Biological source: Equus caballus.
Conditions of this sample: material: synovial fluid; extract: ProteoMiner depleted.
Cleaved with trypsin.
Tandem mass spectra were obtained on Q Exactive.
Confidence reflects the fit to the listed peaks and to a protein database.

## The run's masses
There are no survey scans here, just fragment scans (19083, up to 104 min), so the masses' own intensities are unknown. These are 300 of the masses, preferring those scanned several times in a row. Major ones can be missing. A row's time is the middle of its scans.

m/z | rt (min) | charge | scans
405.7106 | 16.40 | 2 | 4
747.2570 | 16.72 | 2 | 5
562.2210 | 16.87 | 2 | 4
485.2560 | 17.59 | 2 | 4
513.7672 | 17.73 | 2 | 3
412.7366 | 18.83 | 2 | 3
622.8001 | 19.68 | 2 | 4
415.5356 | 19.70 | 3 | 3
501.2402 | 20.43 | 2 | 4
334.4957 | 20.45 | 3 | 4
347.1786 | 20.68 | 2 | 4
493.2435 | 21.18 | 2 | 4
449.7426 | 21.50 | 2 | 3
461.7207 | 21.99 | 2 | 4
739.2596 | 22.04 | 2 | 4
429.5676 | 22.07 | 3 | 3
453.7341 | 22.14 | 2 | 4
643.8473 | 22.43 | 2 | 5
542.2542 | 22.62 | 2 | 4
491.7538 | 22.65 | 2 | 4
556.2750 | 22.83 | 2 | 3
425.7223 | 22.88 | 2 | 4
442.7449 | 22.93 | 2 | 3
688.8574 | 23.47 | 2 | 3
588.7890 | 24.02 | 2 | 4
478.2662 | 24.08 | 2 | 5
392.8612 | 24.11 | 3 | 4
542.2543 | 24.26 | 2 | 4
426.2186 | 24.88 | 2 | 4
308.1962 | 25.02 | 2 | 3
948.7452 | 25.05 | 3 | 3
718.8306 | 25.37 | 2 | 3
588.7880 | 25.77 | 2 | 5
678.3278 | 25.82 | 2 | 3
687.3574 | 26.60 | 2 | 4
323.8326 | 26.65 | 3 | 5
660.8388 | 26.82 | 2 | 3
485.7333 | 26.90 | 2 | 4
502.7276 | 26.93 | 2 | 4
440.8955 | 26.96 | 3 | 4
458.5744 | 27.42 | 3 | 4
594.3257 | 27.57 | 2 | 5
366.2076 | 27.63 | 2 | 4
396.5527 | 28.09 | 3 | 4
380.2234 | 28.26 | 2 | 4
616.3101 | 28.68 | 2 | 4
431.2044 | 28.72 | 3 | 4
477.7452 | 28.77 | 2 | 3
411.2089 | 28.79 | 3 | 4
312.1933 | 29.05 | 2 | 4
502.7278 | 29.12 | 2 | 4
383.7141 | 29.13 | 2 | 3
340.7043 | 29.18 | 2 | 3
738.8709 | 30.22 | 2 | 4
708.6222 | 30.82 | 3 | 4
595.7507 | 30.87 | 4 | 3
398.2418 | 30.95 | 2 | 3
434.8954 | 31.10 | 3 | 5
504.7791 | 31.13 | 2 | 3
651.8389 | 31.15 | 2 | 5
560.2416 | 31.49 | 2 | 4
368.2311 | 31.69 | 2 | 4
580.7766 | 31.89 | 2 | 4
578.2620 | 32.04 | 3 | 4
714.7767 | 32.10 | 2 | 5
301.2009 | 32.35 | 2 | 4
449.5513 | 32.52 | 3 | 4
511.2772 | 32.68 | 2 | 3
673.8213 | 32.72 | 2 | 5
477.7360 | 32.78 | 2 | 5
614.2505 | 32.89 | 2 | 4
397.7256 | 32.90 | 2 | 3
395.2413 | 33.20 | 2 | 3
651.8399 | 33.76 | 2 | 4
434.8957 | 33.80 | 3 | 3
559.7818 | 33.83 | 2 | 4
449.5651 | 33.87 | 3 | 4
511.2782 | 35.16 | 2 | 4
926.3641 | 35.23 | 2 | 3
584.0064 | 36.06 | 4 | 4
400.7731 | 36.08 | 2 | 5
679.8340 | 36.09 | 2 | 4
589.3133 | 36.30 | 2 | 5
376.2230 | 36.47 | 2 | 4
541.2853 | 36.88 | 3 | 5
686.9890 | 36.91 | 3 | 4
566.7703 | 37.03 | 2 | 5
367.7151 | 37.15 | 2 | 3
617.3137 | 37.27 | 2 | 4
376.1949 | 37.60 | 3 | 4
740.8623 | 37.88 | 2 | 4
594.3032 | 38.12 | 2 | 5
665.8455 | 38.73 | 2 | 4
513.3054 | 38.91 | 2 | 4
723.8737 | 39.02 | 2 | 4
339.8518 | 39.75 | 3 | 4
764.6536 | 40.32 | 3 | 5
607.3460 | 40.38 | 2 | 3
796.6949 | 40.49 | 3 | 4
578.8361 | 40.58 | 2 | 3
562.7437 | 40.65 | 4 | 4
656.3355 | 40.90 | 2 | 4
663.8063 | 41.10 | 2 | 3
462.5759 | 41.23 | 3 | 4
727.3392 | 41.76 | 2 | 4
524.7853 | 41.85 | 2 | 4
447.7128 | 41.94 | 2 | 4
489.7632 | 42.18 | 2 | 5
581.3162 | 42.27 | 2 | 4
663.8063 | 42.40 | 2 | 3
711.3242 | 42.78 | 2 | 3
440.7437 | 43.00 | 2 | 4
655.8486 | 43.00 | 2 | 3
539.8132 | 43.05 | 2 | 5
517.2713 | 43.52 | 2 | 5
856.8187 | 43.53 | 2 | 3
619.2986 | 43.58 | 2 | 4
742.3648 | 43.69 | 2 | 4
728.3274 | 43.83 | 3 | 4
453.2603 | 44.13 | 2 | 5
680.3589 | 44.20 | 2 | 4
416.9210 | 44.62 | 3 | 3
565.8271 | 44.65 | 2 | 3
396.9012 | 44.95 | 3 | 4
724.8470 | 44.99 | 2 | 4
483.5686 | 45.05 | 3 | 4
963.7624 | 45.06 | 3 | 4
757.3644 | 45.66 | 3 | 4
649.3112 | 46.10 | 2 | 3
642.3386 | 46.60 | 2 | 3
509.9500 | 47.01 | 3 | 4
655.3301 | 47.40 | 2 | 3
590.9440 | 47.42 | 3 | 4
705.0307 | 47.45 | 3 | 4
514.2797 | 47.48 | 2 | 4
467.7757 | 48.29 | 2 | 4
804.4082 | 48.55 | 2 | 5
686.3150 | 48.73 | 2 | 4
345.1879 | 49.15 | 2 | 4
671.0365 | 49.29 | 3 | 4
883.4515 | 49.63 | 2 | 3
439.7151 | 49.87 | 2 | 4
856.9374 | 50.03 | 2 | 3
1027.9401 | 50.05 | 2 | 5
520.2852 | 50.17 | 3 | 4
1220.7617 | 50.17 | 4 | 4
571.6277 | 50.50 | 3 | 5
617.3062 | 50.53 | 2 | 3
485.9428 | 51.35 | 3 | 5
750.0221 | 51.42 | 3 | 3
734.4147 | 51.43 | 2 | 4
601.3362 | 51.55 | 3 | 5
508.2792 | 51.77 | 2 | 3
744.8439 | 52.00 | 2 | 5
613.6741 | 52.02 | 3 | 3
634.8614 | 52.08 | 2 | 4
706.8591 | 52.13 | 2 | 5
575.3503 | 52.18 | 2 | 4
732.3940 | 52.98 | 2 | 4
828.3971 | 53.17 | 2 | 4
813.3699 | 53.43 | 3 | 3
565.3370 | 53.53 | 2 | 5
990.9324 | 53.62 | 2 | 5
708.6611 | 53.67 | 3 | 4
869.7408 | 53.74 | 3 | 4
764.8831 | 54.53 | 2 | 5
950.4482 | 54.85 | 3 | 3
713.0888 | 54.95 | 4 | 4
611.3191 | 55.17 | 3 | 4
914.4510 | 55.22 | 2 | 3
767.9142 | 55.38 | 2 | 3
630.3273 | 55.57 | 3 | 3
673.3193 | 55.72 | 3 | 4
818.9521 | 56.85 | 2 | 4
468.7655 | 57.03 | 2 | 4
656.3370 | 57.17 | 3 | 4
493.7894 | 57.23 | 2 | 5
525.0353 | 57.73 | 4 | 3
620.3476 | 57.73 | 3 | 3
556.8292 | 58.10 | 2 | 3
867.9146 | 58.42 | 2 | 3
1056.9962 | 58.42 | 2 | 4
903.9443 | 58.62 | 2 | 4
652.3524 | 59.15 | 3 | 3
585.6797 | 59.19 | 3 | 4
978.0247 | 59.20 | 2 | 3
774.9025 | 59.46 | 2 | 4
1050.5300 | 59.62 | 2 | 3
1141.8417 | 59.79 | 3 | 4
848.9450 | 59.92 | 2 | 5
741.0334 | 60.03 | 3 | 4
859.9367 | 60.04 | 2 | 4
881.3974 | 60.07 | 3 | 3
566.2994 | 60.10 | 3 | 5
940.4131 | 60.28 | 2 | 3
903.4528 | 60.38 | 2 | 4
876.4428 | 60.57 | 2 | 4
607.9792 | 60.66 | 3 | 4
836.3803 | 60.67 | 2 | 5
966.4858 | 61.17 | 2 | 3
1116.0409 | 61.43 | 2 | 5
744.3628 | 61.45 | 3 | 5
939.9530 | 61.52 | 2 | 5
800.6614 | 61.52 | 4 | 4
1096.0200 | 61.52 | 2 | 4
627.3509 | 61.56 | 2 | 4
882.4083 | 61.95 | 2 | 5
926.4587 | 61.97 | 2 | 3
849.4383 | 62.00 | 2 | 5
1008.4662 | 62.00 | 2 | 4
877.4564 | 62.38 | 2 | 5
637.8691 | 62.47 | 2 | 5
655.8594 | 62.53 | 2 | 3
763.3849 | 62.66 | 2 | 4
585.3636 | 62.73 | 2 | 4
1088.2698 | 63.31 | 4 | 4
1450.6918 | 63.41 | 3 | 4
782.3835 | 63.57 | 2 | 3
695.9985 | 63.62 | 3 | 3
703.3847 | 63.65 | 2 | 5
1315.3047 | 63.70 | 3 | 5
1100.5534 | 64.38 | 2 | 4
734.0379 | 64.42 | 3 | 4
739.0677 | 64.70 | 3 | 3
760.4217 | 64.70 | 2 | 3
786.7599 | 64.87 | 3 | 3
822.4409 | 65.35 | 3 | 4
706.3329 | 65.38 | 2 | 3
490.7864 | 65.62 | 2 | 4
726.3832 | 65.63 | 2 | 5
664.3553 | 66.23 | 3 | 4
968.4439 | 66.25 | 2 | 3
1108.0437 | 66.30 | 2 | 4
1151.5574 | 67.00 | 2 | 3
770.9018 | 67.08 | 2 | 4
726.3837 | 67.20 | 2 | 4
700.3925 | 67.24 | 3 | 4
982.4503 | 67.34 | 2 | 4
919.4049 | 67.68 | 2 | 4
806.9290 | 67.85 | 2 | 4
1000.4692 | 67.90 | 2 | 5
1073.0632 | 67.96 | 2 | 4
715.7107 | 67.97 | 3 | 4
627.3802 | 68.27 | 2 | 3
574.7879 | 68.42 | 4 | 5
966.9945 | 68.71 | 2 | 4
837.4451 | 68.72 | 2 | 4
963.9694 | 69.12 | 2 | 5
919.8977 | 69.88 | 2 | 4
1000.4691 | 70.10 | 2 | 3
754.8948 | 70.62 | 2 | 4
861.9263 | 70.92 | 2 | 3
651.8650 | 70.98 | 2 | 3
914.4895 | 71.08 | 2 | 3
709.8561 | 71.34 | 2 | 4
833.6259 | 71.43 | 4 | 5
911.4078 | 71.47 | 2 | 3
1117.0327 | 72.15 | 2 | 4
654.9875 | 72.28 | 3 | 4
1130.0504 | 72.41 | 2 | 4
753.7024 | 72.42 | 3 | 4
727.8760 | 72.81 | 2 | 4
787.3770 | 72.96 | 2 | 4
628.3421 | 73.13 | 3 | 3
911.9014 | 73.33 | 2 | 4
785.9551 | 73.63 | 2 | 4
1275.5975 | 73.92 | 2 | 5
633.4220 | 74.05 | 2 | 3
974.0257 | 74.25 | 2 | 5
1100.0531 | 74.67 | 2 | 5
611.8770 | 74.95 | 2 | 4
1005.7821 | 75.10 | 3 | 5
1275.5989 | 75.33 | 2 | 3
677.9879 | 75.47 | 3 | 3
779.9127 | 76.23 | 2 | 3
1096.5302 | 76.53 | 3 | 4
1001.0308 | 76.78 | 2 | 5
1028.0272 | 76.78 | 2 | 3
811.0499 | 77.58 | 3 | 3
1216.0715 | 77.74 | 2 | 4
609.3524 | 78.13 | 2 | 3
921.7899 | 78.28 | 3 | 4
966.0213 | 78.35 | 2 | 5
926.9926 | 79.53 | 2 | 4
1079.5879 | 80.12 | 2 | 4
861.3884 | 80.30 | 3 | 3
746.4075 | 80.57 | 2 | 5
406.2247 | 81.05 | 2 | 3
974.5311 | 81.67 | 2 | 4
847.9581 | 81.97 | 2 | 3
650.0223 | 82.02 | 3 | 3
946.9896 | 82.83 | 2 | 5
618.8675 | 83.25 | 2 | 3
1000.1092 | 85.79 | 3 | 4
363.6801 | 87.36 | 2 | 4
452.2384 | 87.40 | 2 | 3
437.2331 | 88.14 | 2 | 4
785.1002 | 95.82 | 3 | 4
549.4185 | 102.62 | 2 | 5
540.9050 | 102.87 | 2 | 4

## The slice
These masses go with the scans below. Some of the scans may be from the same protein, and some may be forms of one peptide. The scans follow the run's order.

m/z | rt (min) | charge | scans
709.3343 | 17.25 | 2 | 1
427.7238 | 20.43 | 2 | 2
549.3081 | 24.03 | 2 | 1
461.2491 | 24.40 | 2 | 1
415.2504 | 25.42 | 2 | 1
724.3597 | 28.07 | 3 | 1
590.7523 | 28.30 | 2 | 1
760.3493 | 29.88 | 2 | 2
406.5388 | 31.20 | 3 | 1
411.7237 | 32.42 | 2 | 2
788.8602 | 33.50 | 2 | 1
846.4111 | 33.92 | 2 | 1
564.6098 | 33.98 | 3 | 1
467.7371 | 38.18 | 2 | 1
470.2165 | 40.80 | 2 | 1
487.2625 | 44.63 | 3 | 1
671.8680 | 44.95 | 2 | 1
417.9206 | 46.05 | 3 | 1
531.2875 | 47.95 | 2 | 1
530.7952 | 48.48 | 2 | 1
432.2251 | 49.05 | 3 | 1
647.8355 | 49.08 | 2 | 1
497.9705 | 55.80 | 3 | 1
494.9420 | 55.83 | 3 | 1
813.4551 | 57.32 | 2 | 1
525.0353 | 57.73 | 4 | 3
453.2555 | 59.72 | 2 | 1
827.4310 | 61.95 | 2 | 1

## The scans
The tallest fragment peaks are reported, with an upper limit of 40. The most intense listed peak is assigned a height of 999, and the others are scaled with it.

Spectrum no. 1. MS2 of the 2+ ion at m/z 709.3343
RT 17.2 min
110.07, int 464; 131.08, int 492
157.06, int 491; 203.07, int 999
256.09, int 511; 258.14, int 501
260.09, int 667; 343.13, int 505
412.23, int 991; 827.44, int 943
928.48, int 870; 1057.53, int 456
Best candidate: SDGTETSTNLHQK - very high, 99%
Source protein: Prolyl endopeptidase (PREP, F6YNM7)
Fragment annotation:
203.07	b2
412.23	y3
827.44	y7
928.48	y8
260.09	b3
343.13	b4-H2O
258.14	y2-NH3
110.07	imm. H
1057.53	y9

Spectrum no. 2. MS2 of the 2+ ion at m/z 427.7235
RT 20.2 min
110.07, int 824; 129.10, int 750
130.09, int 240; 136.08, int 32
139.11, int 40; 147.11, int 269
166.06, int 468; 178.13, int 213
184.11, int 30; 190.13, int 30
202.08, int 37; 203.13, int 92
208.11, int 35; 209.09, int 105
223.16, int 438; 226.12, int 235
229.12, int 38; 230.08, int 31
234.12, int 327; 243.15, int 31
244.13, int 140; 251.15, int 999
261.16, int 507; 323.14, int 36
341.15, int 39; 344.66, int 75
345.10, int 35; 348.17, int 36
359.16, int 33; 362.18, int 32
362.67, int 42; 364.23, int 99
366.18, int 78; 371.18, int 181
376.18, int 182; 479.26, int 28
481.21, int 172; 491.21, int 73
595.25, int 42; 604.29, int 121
Best candidate: HLLDKND - moderate, 80%
Source protein: Calpastatin (CAST, A0A3Q2LD09), if the peptide is right
Fragment annotation:
251.15	b2
110.07	imm. H
223.16	a2
376.18	y3
604.29	y5
364.23	b3
491.21	y4
359.16	y3-NH3
230.08	y2-H2O
479.26	b4

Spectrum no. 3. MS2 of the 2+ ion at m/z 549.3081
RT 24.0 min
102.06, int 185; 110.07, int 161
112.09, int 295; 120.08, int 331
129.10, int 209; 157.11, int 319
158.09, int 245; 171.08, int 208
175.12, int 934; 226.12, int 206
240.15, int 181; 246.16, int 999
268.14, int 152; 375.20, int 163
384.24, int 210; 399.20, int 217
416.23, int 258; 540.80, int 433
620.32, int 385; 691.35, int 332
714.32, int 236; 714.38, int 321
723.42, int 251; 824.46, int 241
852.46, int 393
Best candidate: RQVPIEEAR - very high, 99%
Source protein: small monomeric GTPase (RALB, A0A9L0TDR8)
Fragment annotation:
246.16	y2
175.12	y1
540.80	precursor-NH3(2+)
852.46	b7
714.38	y6
157.11	y1-H2O
112.09	imm. R-NH3
723.42	b6
158.09	y1-NH3
824.46	a7
384.24	b3
102.06	imm. E
375.20	y3
268.14	b2-NH3

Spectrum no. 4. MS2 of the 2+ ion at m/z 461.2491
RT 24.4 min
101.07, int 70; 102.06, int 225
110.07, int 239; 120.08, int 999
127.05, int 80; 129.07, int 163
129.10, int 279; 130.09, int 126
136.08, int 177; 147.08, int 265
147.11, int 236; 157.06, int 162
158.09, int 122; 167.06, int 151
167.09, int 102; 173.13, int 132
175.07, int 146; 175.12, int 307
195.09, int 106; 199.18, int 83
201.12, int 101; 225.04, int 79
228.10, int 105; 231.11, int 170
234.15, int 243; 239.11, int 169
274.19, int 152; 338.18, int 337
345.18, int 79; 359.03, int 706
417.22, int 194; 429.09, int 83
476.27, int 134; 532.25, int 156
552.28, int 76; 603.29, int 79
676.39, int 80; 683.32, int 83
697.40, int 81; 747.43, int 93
Best candidate: SSATVLESK - very high, 99%
Source protein: Bifunctional glutamate/proline--tRNA ligase (EPRS1, A0A3Q2LSB2)
Fragment annotation:
129.10	y1-H2O
147.08	a2
234.15	y2
147.11	y1
102.06	imm. E
157.06	b2-H2O
175.07	b2
476.27	y4
130.09	y1-NH3
228.10	b3-H2O
747.43	y7
676.39	y6
345.18	y3-H2O

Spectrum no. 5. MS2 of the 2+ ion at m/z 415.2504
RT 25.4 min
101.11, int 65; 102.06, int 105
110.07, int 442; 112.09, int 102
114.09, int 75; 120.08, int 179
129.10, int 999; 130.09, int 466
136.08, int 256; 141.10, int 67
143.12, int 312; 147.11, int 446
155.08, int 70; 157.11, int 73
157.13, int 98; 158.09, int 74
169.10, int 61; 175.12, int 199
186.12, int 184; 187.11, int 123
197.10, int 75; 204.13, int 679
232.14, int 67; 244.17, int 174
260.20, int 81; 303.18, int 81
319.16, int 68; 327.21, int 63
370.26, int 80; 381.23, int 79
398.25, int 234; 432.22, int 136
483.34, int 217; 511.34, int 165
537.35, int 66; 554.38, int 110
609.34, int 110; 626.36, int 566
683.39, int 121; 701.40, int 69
Best candidate: RGLALDGK - very high, 98%
Source protein: Beta-arrestin-1 (ARRB1, A0A3Q2GWH7)
Fragment annotation:
129.10	y1-H2O
204.13	y2
626.36	b6
130.09	y1-NH3
147.11	y1
398.25	b4
483.34	a5
186.12	y2-H2O
511.34	b5
187.11	y2-NH3
683.39	b7
609.34	b6-NH3
112.09	imm. R-NH3
370.26	a4
381.23	b4-NH3
197.10	b2-NH3
319.16	y3
101.11	imm. K
327.21	b3

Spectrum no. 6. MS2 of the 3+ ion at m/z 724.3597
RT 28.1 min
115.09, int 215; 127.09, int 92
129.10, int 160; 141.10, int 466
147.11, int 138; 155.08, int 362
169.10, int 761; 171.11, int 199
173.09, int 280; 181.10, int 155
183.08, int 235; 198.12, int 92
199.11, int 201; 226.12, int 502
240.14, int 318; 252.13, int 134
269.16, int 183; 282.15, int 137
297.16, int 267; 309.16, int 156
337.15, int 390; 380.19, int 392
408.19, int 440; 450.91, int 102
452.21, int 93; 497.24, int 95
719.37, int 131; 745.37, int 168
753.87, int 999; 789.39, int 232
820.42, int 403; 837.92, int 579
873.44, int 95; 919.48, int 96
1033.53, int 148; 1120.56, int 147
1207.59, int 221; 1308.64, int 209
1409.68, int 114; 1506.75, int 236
Best candidate: EAGPAAPAPTTSSNVTSERAEK - very high, 99%
Source protein: Myeloid cell nuclear differentiation antigen (MNDA, A0A9L0S3Z2)
Fragment annotation:
753.87	y14(2+)
169.10	internal PA
837.92	y16(2+)
226.12	internal AGP
141.10	internal PA-CO
408.19	b5-H2O
820.42	y7
337.15	b4-H2O
155.08	internal GP
240.14	internal PAA
173.09	a2
297.16	internal AGPA
1506.75	y14
183.08	b2-H2O
789.39	y15(2+)
1207.59	y11
1308.64	y12
199.11	internal PT
171.11	internal PT-CO
745.37	y14-NH3(2+)
129.10	y1-H2O
181.10	internal PT-H2O
1033.53	y9
1120.56	y10
147.11	y1
719.37	y6
1409.68	y13
919.48	y8
873.44	y17(2+)
497.24	b6
127.09	internal GP-CO

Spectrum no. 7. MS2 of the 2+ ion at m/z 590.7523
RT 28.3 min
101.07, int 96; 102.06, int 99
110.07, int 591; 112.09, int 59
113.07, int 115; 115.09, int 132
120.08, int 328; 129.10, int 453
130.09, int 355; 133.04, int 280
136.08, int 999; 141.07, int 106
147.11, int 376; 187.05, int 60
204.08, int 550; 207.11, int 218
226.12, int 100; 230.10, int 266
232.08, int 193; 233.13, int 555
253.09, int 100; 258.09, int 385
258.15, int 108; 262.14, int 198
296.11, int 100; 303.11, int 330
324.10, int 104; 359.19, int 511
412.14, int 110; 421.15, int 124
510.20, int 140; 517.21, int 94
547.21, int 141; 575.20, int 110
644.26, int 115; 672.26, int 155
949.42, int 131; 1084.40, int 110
Best candidate: none found

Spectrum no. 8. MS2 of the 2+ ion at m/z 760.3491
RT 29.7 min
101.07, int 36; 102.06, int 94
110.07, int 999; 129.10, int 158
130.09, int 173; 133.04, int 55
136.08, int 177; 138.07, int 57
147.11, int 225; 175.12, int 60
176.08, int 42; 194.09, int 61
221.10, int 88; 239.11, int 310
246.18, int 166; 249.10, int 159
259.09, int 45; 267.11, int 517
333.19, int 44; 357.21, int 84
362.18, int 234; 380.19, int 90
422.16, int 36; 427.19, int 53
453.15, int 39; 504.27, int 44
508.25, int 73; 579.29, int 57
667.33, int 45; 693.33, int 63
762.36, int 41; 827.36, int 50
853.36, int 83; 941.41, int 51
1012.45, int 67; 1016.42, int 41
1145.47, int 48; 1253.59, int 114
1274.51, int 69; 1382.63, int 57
Best candidate: HELQANC(+57.02)YEEVK - very high, 99%
Source protein: Cofilin 1 (CFL1, F7DXG8)
Fragment annotation:
110.07	imm. H
267.11	b2
239.11	a2
362.18	b3-H2O
147.11	y1
136.08	imm. Y
130.09	y1-NH3
246.18	y2
249.10	b2-H2O
129.10	y1-H2O
1253.59	y10
102.06	imm. E
380.19	b3
357.21	y3-H2O
853.36	b7
508.25	b4
1274.51	b10
1012.45	y8
693.33	b6
579.29	b5
1382.63	y11
133.04	imm. C(cam)
427.19	b7(2+)
941.41	y7
827.36	y6
1145.47	b9
259.09	internal EE
667.33	y5
504.27	y4
1016.42	b8
453.15	internal C(+57.02)YE
422.16	internal YEE
101.07	imm. Q

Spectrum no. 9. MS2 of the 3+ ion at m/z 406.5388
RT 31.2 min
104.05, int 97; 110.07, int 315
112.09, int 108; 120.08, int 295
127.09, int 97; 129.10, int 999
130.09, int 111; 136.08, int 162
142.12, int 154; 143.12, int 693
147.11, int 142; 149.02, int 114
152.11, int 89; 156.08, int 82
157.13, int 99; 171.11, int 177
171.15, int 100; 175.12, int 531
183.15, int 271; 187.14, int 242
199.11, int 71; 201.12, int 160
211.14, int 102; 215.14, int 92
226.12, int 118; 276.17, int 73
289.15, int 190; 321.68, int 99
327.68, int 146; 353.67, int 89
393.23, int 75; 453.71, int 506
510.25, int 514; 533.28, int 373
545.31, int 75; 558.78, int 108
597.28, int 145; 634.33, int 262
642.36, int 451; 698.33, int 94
Best candidate: TPLAEEMRDR - very high, 99%
Source protein: Apolipoprotein A-I (APOA1, A0A9L0RR06)
Fragment annotation:
175.12	y1
510.25	y8(2+)
453.71	y7(2+)
289.15	y4(2+)
171.11	a2
558.78	y9(2+)
112.09	imm. R-NH3
104.05	imm. M
353.67	y5(2+)
199.11	b2

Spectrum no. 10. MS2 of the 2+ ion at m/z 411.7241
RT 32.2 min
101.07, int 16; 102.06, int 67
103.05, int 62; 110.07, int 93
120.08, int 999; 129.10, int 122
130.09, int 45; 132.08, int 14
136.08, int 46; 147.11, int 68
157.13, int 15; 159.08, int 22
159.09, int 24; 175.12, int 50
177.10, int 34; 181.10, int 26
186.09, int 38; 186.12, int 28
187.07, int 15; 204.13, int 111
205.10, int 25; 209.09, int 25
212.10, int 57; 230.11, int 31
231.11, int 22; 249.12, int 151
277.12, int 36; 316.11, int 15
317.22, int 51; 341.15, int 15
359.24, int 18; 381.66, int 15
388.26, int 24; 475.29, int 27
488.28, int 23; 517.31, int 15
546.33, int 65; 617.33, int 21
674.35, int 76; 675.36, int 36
Best candidate: FEASALGK - very high, 99%
Source protein: Apolipoprotein A-I (APOA1, A0A9L0RR06)
Fragment annotation:
120.08	imm. F
249.12	a2
129.10	y1-H2O
204.13	y2
147.11	y1
102.06	imm. E
546.33	y6
212.10	internal ASA-H2O
317.22	y3
130.09	y1-NH3
277.12	b2
230.11	internal ASA
186.12	y2-H2O
475.29	y5
388.26	y4
159.08	internal AS

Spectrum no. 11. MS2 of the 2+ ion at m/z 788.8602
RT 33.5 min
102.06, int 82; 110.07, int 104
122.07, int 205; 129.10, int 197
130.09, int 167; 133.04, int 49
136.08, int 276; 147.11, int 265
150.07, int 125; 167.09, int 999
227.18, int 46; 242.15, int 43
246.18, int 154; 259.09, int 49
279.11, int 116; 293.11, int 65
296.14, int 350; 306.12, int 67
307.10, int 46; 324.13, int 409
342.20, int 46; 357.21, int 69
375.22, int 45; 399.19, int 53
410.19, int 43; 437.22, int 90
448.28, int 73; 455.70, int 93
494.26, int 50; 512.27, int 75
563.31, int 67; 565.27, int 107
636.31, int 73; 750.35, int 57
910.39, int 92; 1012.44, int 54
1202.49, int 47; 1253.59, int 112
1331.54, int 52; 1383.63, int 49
Best candidate: H(+57.02)ELQANC(+57.02)YEEVK - low, 40%; else HE(+57.02)LQANC(+57.02)YEEVK - very low, 20%; else (+57.02)-HELQANC(+57.02)YEEVK - very low, 15%
The doubt is over which residue is modified.
Source protein: Cofilin 1 (CFL1, F7DXG8), if the peptide is right
Fragment annotation (best match):
167.09	a1
324.13	b2
296.14	a2
136.08	imm. Y
147.11	y1
129.10	y1-H2O
130.09	y1-NH3
246.18	y2
1253.59	y10
565.27	b4
110.07	imm. H
455.70	b7(2+)
910.39	b7
437.22	b3
102.06	imm. E
636.31	b5
357.21	y3-H2O
306.12	b2-H2O
293.11	internal YE
750.35	b6
1012.44	y8
1331.54	b10
133.04	imm. C(cam)
259.09	internal EE
1202.49	b9
375.22	y3
242.15	internal LQ

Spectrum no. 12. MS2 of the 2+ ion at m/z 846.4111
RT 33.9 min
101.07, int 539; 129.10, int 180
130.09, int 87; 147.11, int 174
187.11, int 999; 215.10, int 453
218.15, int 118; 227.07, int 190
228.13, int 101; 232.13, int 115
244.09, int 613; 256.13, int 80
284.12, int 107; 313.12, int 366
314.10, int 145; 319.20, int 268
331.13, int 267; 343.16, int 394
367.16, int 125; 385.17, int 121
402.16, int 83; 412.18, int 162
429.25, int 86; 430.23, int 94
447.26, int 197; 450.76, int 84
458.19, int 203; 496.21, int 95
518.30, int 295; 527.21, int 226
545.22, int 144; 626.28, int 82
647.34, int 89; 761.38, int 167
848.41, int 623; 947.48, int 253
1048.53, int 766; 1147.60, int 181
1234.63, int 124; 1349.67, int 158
Best candidate: DVQDSVTVSNEAQTAK - very high, 99%
Source protein: F-actin-capping protein subunit alpha (CAPZA1, F6WWW7)
Fragment annotation:
187.11	a2
1048.53	y10
848.41	y8
244.09	internal QD
101.07	imm. Q
215.10	b2
343.16	b3
313.12	internal QDS-H2O
518.30	y5
319.20	y3
331.13	internal QDS
947.48	y9
527.21	b5-H2O
458.19	b4
447.26	y4
1147.60	y11
129.10	y1-H2O
147.11	y1
761.38	y7
1349.67	y13
545.22	b5
1234.63	y12
218.15	y2
228.13	internal VQ
430.23	y4-NH3
647.34	y6
130.09	y1-NH3
429.25	y4-H2O
402.16	internal SNEA
626.28	b6-H2O

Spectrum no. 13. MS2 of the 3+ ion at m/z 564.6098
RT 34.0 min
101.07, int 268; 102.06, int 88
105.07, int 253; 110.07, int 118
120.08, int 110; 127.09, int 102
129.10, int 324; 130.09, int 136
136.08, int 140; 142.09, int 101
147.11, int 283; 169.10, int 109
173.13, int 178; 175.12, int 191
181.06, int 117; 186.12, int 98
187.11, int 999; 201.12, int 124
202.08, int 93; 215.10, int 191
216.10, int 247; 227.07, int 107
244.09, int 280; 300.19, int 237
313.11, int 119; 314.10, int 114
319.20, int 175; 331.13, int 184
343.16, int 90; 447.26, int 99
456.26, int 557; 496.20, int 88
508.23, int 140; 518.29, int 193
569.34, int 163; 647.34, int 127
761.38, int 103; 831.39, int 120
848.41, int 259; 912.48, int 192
Same neutral mass as scan 12, in a different charge state and at about the same time. The peaks in common include scan 12's b3, y1, y3, y4, y5, y6, y7 and y8.
Best candidate: DVQDSVTVSNEAQTAK - very high, 99%
Source protein: F-actin-capping protein subunit alpha (CAPZA1, F6WWW7)
Fragment annotation:
187.11	a2
129.10	y1-H2O
147.11	y1
101.07	imm. Q
848.41	y8
300.19	internal VTV
518.29	y5
215.10	b2
331.13	internal QDS
319.20	y3
130.09	y1-NH3
647.34	y6
201.12	y2-NH3
831.39	y8-NH3
313.11	internal QDS-H2O
761.38	y7
447.26	y4
343.16	b3
102.06	imm. E

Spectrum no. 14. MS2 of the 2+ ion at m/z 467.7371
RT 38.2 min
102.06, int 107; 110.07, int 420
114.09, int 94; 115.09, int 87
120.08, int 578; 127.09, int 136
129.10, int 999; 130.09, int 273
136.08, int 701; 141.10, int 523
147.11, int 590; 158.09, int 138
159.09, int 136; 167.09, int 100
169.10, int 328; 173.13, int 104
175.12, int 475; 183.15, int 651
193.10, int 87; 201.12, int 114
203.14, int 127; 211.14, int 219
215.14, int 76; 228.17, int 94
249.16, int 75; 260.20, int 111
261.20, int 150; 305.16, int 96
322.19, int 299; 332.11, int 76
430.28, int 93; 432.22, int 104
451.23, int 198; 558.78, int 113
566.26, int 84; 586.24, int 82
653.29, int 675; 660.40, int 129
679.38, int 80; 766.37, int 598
Best candidate: APLSDEFR - very high, 99%
Source protein: a variant or close relative of Apolipoprotein A-I (APOA1, A0A9L0RR06)
Fragment annotation:
653.29	y5
183.15	internal PL-CO
766.37	y6
120.08	imm. F
141.10	a2
175.12	y1
169.10	b2
322.19	y2
211.14	internal PL
451.23	y3
158.09	y1-NH3
201.12	internal LS
102.06	imm. E
173.13	internal LS-CO
432.22	y7(2+)
305.16	y2-NH3
566.26	y4
332.11	internal SDE

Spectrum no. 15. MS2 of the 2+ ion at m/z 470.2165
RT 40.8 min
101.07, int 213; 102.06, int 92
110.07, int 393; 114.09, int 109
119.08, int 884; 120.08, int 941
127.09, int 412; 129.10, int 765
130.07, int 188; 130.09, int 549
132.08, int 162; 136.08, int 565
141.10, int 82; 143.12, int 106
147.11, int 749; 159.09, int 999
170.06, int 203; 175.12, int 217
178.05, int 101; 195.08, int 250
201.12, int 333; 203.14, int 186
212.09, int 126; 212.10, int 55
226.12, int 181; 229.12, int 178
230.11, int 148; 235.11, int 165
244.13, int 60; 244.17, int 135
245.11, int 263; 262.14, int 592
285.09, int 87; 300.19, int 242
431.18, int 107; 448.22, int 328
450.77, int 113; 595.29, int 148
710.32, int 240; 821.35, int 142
Best candidate: TQDFWDK - very high, 99%
Source protein: Apolipoprotein A-I (APOA1, A0A9L0RR06)
Fragment annotation:
159.09	imm. W
120.08	imm. F
129.10	y1-H2O
147.11	y1
262.14	y2
130.09	y1-NH3
448.22	y3
245.11	y2-NH3
710.32	y5
101.07	imm. Q
595.29	y4
230.11	b2
821.35	y6-NH3
244.13	y2-H2O
212.10	b2-H2O

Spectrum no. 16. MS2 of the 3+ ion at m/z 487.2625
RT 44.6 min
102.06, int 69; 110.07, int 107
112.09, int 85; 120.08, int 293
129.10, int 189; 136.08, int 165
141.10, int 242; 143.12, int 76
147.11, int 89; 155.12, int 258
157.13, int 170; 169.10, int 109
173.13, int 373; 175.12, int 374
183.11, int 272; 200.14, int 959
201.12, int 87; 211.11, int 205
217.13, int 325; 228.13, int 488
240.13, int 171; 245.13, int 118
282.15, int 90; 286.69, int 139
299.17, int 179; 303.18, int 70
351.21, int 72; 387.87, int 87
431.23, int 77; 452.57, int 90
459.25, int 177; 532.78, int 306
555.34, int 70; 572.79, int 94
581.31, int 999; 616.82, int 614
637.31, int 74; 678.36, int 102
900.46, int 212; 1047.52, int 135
Best candidate: NLAPFSEELRQR - very high, 99%
Source protein: Apolipoprotein A-I (APOA1, A0A9L0RR06)
Fragment annotation:
581.31	y9(2+)
200.14	a2
616.82	y10(2+)
228.13	b2
175.12	y1
217.13	internal PF-CO
532.78	y8(2+)
120.08	imm. F
141.10	internal AP-CO
900.46	y7-NH3
211.11	b2-NH3
299.17	b3
459.25	y7(2+)
286.69	y4(2+)
1047.52	y8-NH3
245.13	internal PF
169.10	internal AP
572.79	y9-NH3(2+)
282.15	b3-NH3
387.87	y9(3+)
112.09	imm. R-NH3
351.21	y5(2+)
303.18	y2
555.34	y4-NH3
102.06	imm. E

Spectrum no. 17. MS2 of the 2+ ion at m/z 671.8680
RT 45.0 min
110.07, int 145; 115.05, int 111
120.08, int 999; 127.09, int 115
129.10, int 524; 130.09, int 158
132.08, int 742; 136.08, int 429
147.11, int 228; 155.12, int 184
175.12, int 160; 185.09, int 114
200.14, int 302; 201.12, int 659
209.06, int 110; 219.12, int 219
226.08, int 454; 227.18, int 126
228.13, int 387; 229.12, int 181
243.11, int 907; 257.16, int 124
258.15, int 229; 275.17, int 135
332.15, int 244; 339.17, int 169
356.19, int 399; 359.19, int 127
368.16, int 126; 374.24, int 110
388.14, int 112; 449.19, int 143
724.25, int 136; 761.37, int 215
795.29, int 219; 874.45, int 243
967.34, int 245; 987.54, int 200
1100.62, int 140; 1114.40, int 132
Best candidate: NQLLIEEEVQK - very high, 99%
Source protein: Ubiquitin carboxyl-terminal hydrolase (UCHL5, A0A9L0SMI1)
Fragment annotation:
243.11	b2
129.10	y1-H2O
226.08	b2-NH3
356.19	b3
874.45	y7
258.15	y2-NH3
147.11	y1
761.37	y6
987.54	y8
339.17	b3-NH3
130.09	y1-NH3
1100.62	y9
275.17	y2
257.16	y2-H2O
388.14	internal EEE
374.24	y3

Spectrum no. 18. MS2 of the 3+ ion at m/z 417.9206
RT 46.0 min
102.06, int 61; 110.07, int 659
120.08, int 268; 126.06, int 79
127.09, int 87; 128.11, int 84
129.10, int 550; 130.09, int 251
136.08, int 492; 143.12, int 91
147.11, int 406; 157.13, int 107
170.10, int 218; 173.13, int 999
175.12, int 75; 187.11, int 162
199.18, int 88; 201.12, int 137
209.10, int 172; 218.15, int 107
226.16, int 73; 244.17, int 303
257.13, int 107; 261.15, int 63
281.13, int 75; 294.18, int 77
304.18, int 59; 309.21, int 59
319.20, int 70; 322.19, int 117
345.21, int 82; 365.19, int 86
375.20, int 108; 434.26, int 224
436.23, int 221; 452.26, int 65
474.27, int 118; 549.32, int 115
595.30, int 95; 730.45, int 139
Best candidate: SLLAHGLQLTAK - very high, 99%
Source protein: Myeloid cell nuclear differentiation antigen (MNDA, A0A9L0S3Z2)
Fragment annotation:
173.13	a2
110.07	imm. H
129.10	y1-H2O
147.11	y1
130.09	y1-NH3
434.26	y8(2+)
436.23	internal HGLQ
209.10	internal AH
730.45	y7
201.12	b2
322.19	internal LAH
218.15	y2
319.20	y3

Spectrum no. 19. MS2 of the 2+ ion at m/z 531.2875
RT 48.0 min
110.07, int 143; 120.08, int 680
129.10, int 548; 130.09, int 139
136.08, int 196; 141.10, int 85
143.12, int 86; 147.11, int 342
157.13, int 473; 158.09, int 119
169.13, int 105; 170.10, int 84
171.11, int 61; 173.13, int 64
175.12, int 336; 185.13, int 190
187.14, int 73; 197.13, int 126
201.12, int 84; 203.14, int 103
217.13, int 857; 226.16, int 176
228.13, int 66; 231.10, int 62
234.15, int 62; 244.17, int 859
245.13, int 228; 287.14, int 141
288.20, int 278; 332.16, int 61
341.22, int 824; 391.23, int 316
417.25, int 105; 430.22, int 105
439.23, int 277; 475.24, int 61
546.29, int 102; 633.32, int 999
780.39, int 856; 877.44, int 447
Best candidate: LAPFSEELR - very high, 99%
Source protein: Apolipoprotein A-I (APOA1, A0A9L0RR06)
Fragment annotation:
633.32	y5
217.13	internal PF-CO
780.39	y6
120.08	imm. F
157.13	a2
877.44	y7
175.12	y1
288.20	y2
439.23	y7(2+)
245.13	internal PF
185.13	b2
158.09	y1-NH3
430.22	y7-H2O(2+)
417.25	y3
546.29	y4
332.16	internal PFS

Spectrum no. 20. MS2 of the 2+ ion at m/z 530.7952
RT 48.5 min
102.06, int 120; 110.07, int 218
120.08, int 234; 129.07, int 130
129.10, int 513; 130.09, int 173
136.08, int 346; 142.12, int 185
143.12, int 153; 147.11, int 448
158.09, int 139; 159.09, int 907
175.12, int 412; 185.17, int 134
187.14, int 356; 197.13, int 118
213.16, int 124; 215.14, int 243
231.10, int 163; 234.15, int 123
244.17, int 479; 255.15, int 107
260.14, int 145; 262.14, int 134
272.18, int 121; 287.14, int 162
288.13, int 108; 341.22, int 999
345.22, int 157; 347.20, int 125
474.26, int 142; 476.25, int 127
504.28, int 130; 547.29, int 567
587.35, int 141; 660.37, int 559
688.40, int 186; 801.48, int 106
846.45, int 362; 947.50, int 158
Best candidate: ITWLAETAR - very high, 99%
Source protein: Bifunctional glutamate/proline--tRNA ligase (EPRS1, A0A3Q2LSB2)
Fragment annotation:
159.09	imm. W
547.29	y5
660.37	y6
175.12	y1
846.45	y7
187.14	a2
215.14	b2
231.10	internal ET
947.50	y8
260.14	internal TW-CO
158.09	y1-NH3
476.25	y4
347.20	y3
102.06	imm. E
197.13	b2-H2O
288.13	internal TW

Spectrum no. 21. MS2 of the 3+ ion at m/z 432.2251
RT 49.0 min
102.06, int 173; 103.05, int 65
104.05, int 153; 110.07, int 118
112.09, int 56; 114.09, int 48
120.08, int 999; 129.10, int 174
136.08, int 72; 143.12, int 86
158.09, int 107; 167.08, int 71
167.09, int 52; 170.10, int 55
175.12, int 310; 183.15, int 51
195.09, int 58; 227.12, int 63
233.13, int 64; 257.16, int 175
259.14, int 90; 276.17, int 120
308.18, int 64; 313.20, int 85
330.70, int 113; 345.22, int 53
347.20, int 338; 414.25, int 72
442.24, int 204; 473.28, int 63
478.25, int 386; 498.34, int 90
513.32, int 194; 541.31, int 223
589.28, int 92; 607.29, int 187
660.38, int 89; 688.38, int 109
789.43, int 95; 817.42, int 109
Best candidate: GVREVFEMATR - very high, 99%
Source protein: Ras homolog family member A (RHOA, A0A3Q2HPM2)
Fragment annotation:
120.08	imm. F
478.25	y4
347.20	y3
175.12	y1
541.31	b5
442.24	b4
513.32	a5
607.29	y5
129.10	a2
102.06	imm. E
104.05	imm. M
276.17	y2
688.38	b6
817.42	b7
158.09	y1-NH3
789.43	a7
589.28	y5-H2O
259.14	y2-NH3
660.38	a6
313.20	b3
414.25	a4
112.09	imm. R-NH3

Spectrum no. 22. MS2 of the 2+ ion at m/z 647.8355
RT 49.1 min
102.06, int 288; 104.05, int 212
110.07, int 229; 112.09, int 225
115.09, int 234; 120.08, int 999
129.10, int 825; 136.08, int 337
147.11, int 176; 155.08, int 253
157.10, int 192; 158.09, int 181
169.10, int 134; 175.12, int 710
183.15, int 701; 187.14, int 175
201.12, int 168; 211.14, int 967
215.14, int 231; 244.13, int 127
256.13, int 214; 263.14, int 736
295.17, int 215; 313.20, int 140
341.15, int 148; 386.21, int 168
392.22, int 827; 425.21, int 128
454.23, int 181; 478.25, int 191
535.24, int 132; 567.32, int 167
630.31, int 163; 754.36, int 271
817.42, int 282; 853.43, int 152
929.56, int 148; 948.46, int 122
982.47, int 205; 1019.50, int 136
Same neutral mass as scan 21, in a different charge state and at about the same time. Shared peaks include scan 21's b3, b7, y1 and y4.
Best candidate: GVREVFEMATR - very high, 99%
Source protein: Ras homolog family member A (RHOA, A0A3Q2HPM2)
Fragment annotation:
120.08	imm. F
129.10	a2
175.12	y1
102.06	imm. E
817.42	b7
754.36	y6
112.09	imm. R-NH3
104.05	imm. M
982.47	y8
157.10	b2
478.25	y4
158.09	y1-NH3
853.43	y7
313.20	b3
1019.50	b9
425.21	b4-NH3
948.46	b8

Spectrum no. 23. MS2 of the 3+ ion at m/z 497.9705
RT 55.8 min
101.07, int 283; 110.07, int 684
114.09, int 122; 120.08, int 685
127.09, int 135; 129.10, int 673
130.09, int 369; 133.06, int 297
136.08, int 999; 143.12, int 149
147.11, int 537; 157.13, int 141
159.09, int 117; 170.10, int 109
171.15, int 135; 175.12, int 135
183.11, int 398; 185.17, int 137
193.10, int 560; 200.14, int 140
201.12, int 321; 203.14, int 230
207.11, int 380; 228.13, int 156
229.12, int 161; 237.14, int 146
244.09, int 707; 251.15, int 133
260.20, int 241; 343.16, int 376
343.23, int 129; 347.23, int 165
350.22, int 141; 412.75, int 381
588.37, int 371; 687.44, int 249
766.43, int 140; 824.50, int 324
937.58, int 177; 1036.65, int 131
Best candidate: LDQVVIHVGALSLK - very high, 99%
Source protein: N-acetylneuraminate lyase (NPL, A0A3Q2HF67)
Fragment annotation:
110.07	imm. H
129.10	y1-H2O
147.11	y1
412.75	y8(2+)
343.16	internal DQV
588.37	y6
130.09	y1-NH3
824.50	y8
201.12	a2
101.07	imm. Q
687.44	y7
260.20	y2
937.58	y9
347.23	y3
229.12	b2
228.13	internal VGA
350.22	internal VIH
1036.65	y10

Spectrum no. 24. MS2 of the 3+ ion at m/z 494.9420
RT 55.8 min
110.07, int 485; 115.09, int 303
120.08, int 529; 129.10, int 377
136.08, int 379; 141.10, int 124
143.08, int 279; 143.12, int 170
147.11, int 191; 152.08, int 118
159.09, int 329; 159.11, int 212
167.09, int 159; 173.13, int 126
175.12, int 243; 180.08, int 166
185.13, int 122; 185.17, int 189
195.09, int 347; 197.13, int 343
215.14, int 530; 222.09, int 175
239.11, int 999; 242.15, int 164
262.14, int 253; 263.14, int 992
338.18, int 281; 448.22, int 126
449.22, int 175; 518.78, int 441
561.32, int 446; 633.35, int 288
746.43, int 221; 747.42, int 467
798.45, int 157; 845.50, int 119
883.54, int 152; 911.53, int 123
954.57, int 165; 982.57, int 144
Best candidate: THVESLRVNLAPF - moderate, 75%
Source protein: Apolipoprotein A-I (APOA1, A0A9L0RR06), if the peptide is right
Fragment annotation:
239.11	b2
263.14	y2
120.08	imm. F
110.07	imm. H
518.78	b9(2+)
338.18	b3
449.22	b4-H2O

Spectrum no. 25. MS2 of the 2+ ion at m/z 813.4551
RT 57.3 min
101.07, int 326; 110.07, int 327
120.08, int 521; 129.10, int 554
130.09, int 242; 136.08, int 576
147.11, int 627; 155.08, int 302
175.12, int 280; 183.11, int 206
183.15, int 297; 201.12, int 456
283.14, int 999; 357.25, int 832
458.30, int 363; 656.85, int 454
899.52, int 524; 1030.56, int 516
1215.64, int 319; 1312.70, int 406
Best candidate: ISLPGQMSGPSITPLK - very high, 99%
Source protein: Golgi reassembly stacking protein 2 (GORASP2, F7BBI4)
Fragment annotation:
283.14	internal PGQ
357.25	y3
147.11	y1
129.10	y1-H2O
899.52	y9
1030.56	y10
201.12	b2
656.85	y13(2+)
1312.70	y13
458.30	y4
101.07	imm. Q
1215.64	y12
155.08	internal PG
130.09	y1-NH3
183.11	b2-H2O

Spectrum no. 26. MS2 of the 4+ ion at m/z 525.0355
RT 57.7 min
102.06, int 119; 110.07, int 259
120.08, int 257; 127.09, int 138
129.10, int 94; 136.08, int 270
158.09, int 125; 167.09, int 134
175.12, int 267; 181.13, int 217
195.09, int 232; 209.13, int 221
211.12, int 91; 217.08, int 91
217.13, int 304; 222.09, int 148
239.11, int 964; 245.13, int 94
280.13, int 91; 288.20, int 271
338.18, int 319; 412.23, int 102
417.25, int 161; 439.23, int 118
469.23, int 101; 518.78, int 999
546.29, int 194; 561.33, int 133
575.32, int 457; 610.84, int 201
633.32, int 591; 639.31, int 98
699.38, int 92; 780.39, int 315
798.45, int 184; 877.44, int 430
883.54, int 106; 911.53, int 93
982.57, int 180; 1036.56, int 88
Relative to scan 19, this peptide measures about 1035.55 Da heavier. Shared peaks include scan 19's y1, y2, y3, y4, y5, y6, y7 and y7(2+).
Best candidate: THVESLRVNLAPFSEELR - very high, 99%
Source protein: Apolipoprotein A-I (APOA1, A0A9L0RR06)
Fragment annotation:
518.78	b9(2+)
239.11	b2
633.32	y5
575.32	b10(2+)
877.44	y7
338.18	b3
780.39	y6
217.13	internal PF-CO
288.20	y2
175.12	y1
110.07	imm. H
120.08	imm. F
209.13	y3(2+)
610.84	b11(2+)
546.29	y4
417.25	y3
158.09	y1-NH3
102.06	imm. E
439.23	y7(2+)
412.23	b7(2+)
245.13	internal PF
217.08	internal ES
211.12	a2
1036.56	b9

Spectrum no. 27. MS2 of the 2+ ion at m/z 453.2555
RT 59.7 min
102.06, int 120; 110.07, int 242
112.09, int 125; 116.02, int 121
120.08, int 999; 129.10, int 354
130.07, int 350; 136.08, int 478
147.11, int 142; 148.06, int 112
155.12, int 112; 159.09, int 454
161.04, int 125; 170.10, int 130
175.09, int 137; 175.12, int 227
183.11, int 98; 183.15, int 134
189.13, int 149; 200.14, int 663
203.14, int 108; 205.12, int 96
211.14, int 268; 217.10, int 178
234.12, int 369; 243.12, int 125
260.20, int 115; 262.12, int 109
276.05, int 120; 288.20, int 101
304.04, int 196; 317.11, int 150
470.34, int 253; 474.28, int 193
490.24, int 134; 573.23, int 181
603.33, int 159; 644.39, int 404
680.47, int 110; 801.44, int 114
Best candidate: NFGIWLR - low, 45%
Source protein: Ribosomal protein L18a (RPL18A, F7CVP9), if the peptide is right
Fragment annotation:
120.08	imm. F
159.09	imm. W
644.39	y5
234.12	a2
175.12	y1
474.28	y3
112.09	imm. R-NH3
262.12	b2
288.20	y2

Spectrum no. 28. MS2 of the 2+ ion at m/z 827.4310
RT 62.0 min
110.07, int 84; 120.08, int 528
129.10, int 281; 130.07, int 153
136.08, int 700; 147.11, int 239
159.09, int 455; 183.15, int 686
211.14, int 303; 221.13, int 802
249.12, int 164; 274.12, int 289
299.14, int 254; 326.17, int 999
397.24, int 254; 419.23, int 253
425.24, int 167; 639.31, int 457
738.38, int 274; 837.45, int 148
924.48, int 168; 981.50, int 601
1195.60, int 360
Best candidate: TFPLDVGSVVGYSGQK - very high, 99%
Source protein: Prolyl endopeptidase (PREP, F6YNM7)
Fragment annotation:
326.17	internal PLD
221.13	a2
136.08	imm. Y
183.15	internal PL-CO
981.50	y10
120.08	imm. F
639.31	y6
1195.60	y12
211.14	internal PL
129.10	y1-H2O
738.38	y7
419.23	y4
147.11	y1
924.48	y9
425.24	internal PLDV
249.12	b2
837.45	y8

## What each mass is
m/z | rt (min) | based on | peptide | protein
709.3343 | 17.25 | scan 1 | SDGTETSTNLHQK | PREP
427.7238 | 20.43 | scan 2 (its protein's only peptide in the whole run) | HLLDKND (uncertain) | CAST, if the peptide is right (rests on one peptide)
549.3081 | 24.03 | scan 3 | RQVPIEEAR | RALB
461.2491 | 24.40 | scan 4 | SSATVLESK | EPRS1
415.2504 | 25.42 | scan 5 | RGLALDGK | ARRB1
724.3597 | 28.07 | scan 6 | EAGPAAPAPTTSSNVTSERAEK | MNDA
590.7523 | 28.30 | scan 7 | unlabelled | -
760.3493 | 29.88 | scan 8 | HELQANC(+57.02)YEEVK | CFL1
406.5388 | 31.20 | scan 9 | TPLAEEMRDR | APOA1
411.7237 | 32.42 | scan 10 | FEASALGK | APOA1
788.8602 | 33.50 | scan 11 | H(+57.02)ELQANC(+57.02)YEEVK (only a guess) | CFL1, if the peptide is right
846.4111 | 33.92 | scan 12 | DVQDSVTVSNEAQTAK | CAPZA1
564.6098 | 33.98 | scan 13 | DVQDSVTVSNEAQTAK | CAPZA1
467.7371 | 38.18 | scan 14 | APLSDEFR | a variant or close relative of APOA1
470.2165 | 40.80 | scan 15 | TQDFWDK | APOA1
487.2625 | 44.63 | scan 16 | NLAPFSEELRQR | APOA1
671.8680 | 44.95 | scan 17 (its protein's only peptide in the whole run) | NQLLIEEEVQK | UCHL5 (rests on one peptide)
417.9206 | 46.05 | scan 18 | SLLAHGLQLTAK | MNDA
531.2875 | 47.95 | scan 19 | LAPFSEELR | APOA1
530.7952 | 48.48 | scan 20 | ITWLAETAR | EPRS1
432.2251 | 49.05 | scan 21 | GVREVFEMATR | RHOA
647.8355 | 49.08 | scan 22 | GVREVFEMATR | RHOA
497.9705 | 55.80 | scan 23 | LDQVVIHVGALSLK | NPL
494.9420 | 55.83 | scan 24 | THVESLRVNLAPF (uncertain) | APOA1, if the peptide is right
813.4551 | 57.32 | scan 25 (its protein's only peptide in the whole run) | ISLPGQMSGPSITPLK | GORASP2 (rests on one peptide)
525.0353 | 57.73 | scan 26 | THVESLRVNLAPFSEELR | APOA1
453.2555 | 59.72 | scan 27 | NFGIWLR (only a guess) | RPL18A, if the peptide is right
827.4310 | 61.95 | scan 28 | TFPLDVGSVVGYSGQK | PREP

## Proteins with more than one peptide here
- Scans 1 and 28: 2 peptides of Prolyl endopeptidase (PREP, F6YNM7). These scans cover residues 190-202 and 367-382 of its 703 residues.
- Scans 4 and 20: 2 peptides of Bifunctional glutamate/proline--tRNA ligase (EPRS1, A0A3Q2LSB2). These scans cover residues 614-622 and 823-831 of its 1519 residues.
- Scans 6 and 18: 2 peptides of Myeloid cell nuclear differentiation antigen (MNDA, A0A9L0S3Z2). These scans cover residues 27-38 and 108-129 of its 419 residues.
- Scans 9, 10, 14, 15, 16, 19 and 26: 7 peptides of Apolipoprotein A-I (APOA1, A0A9L0RR06) or of its close relatives. Scan 24 may belong here too.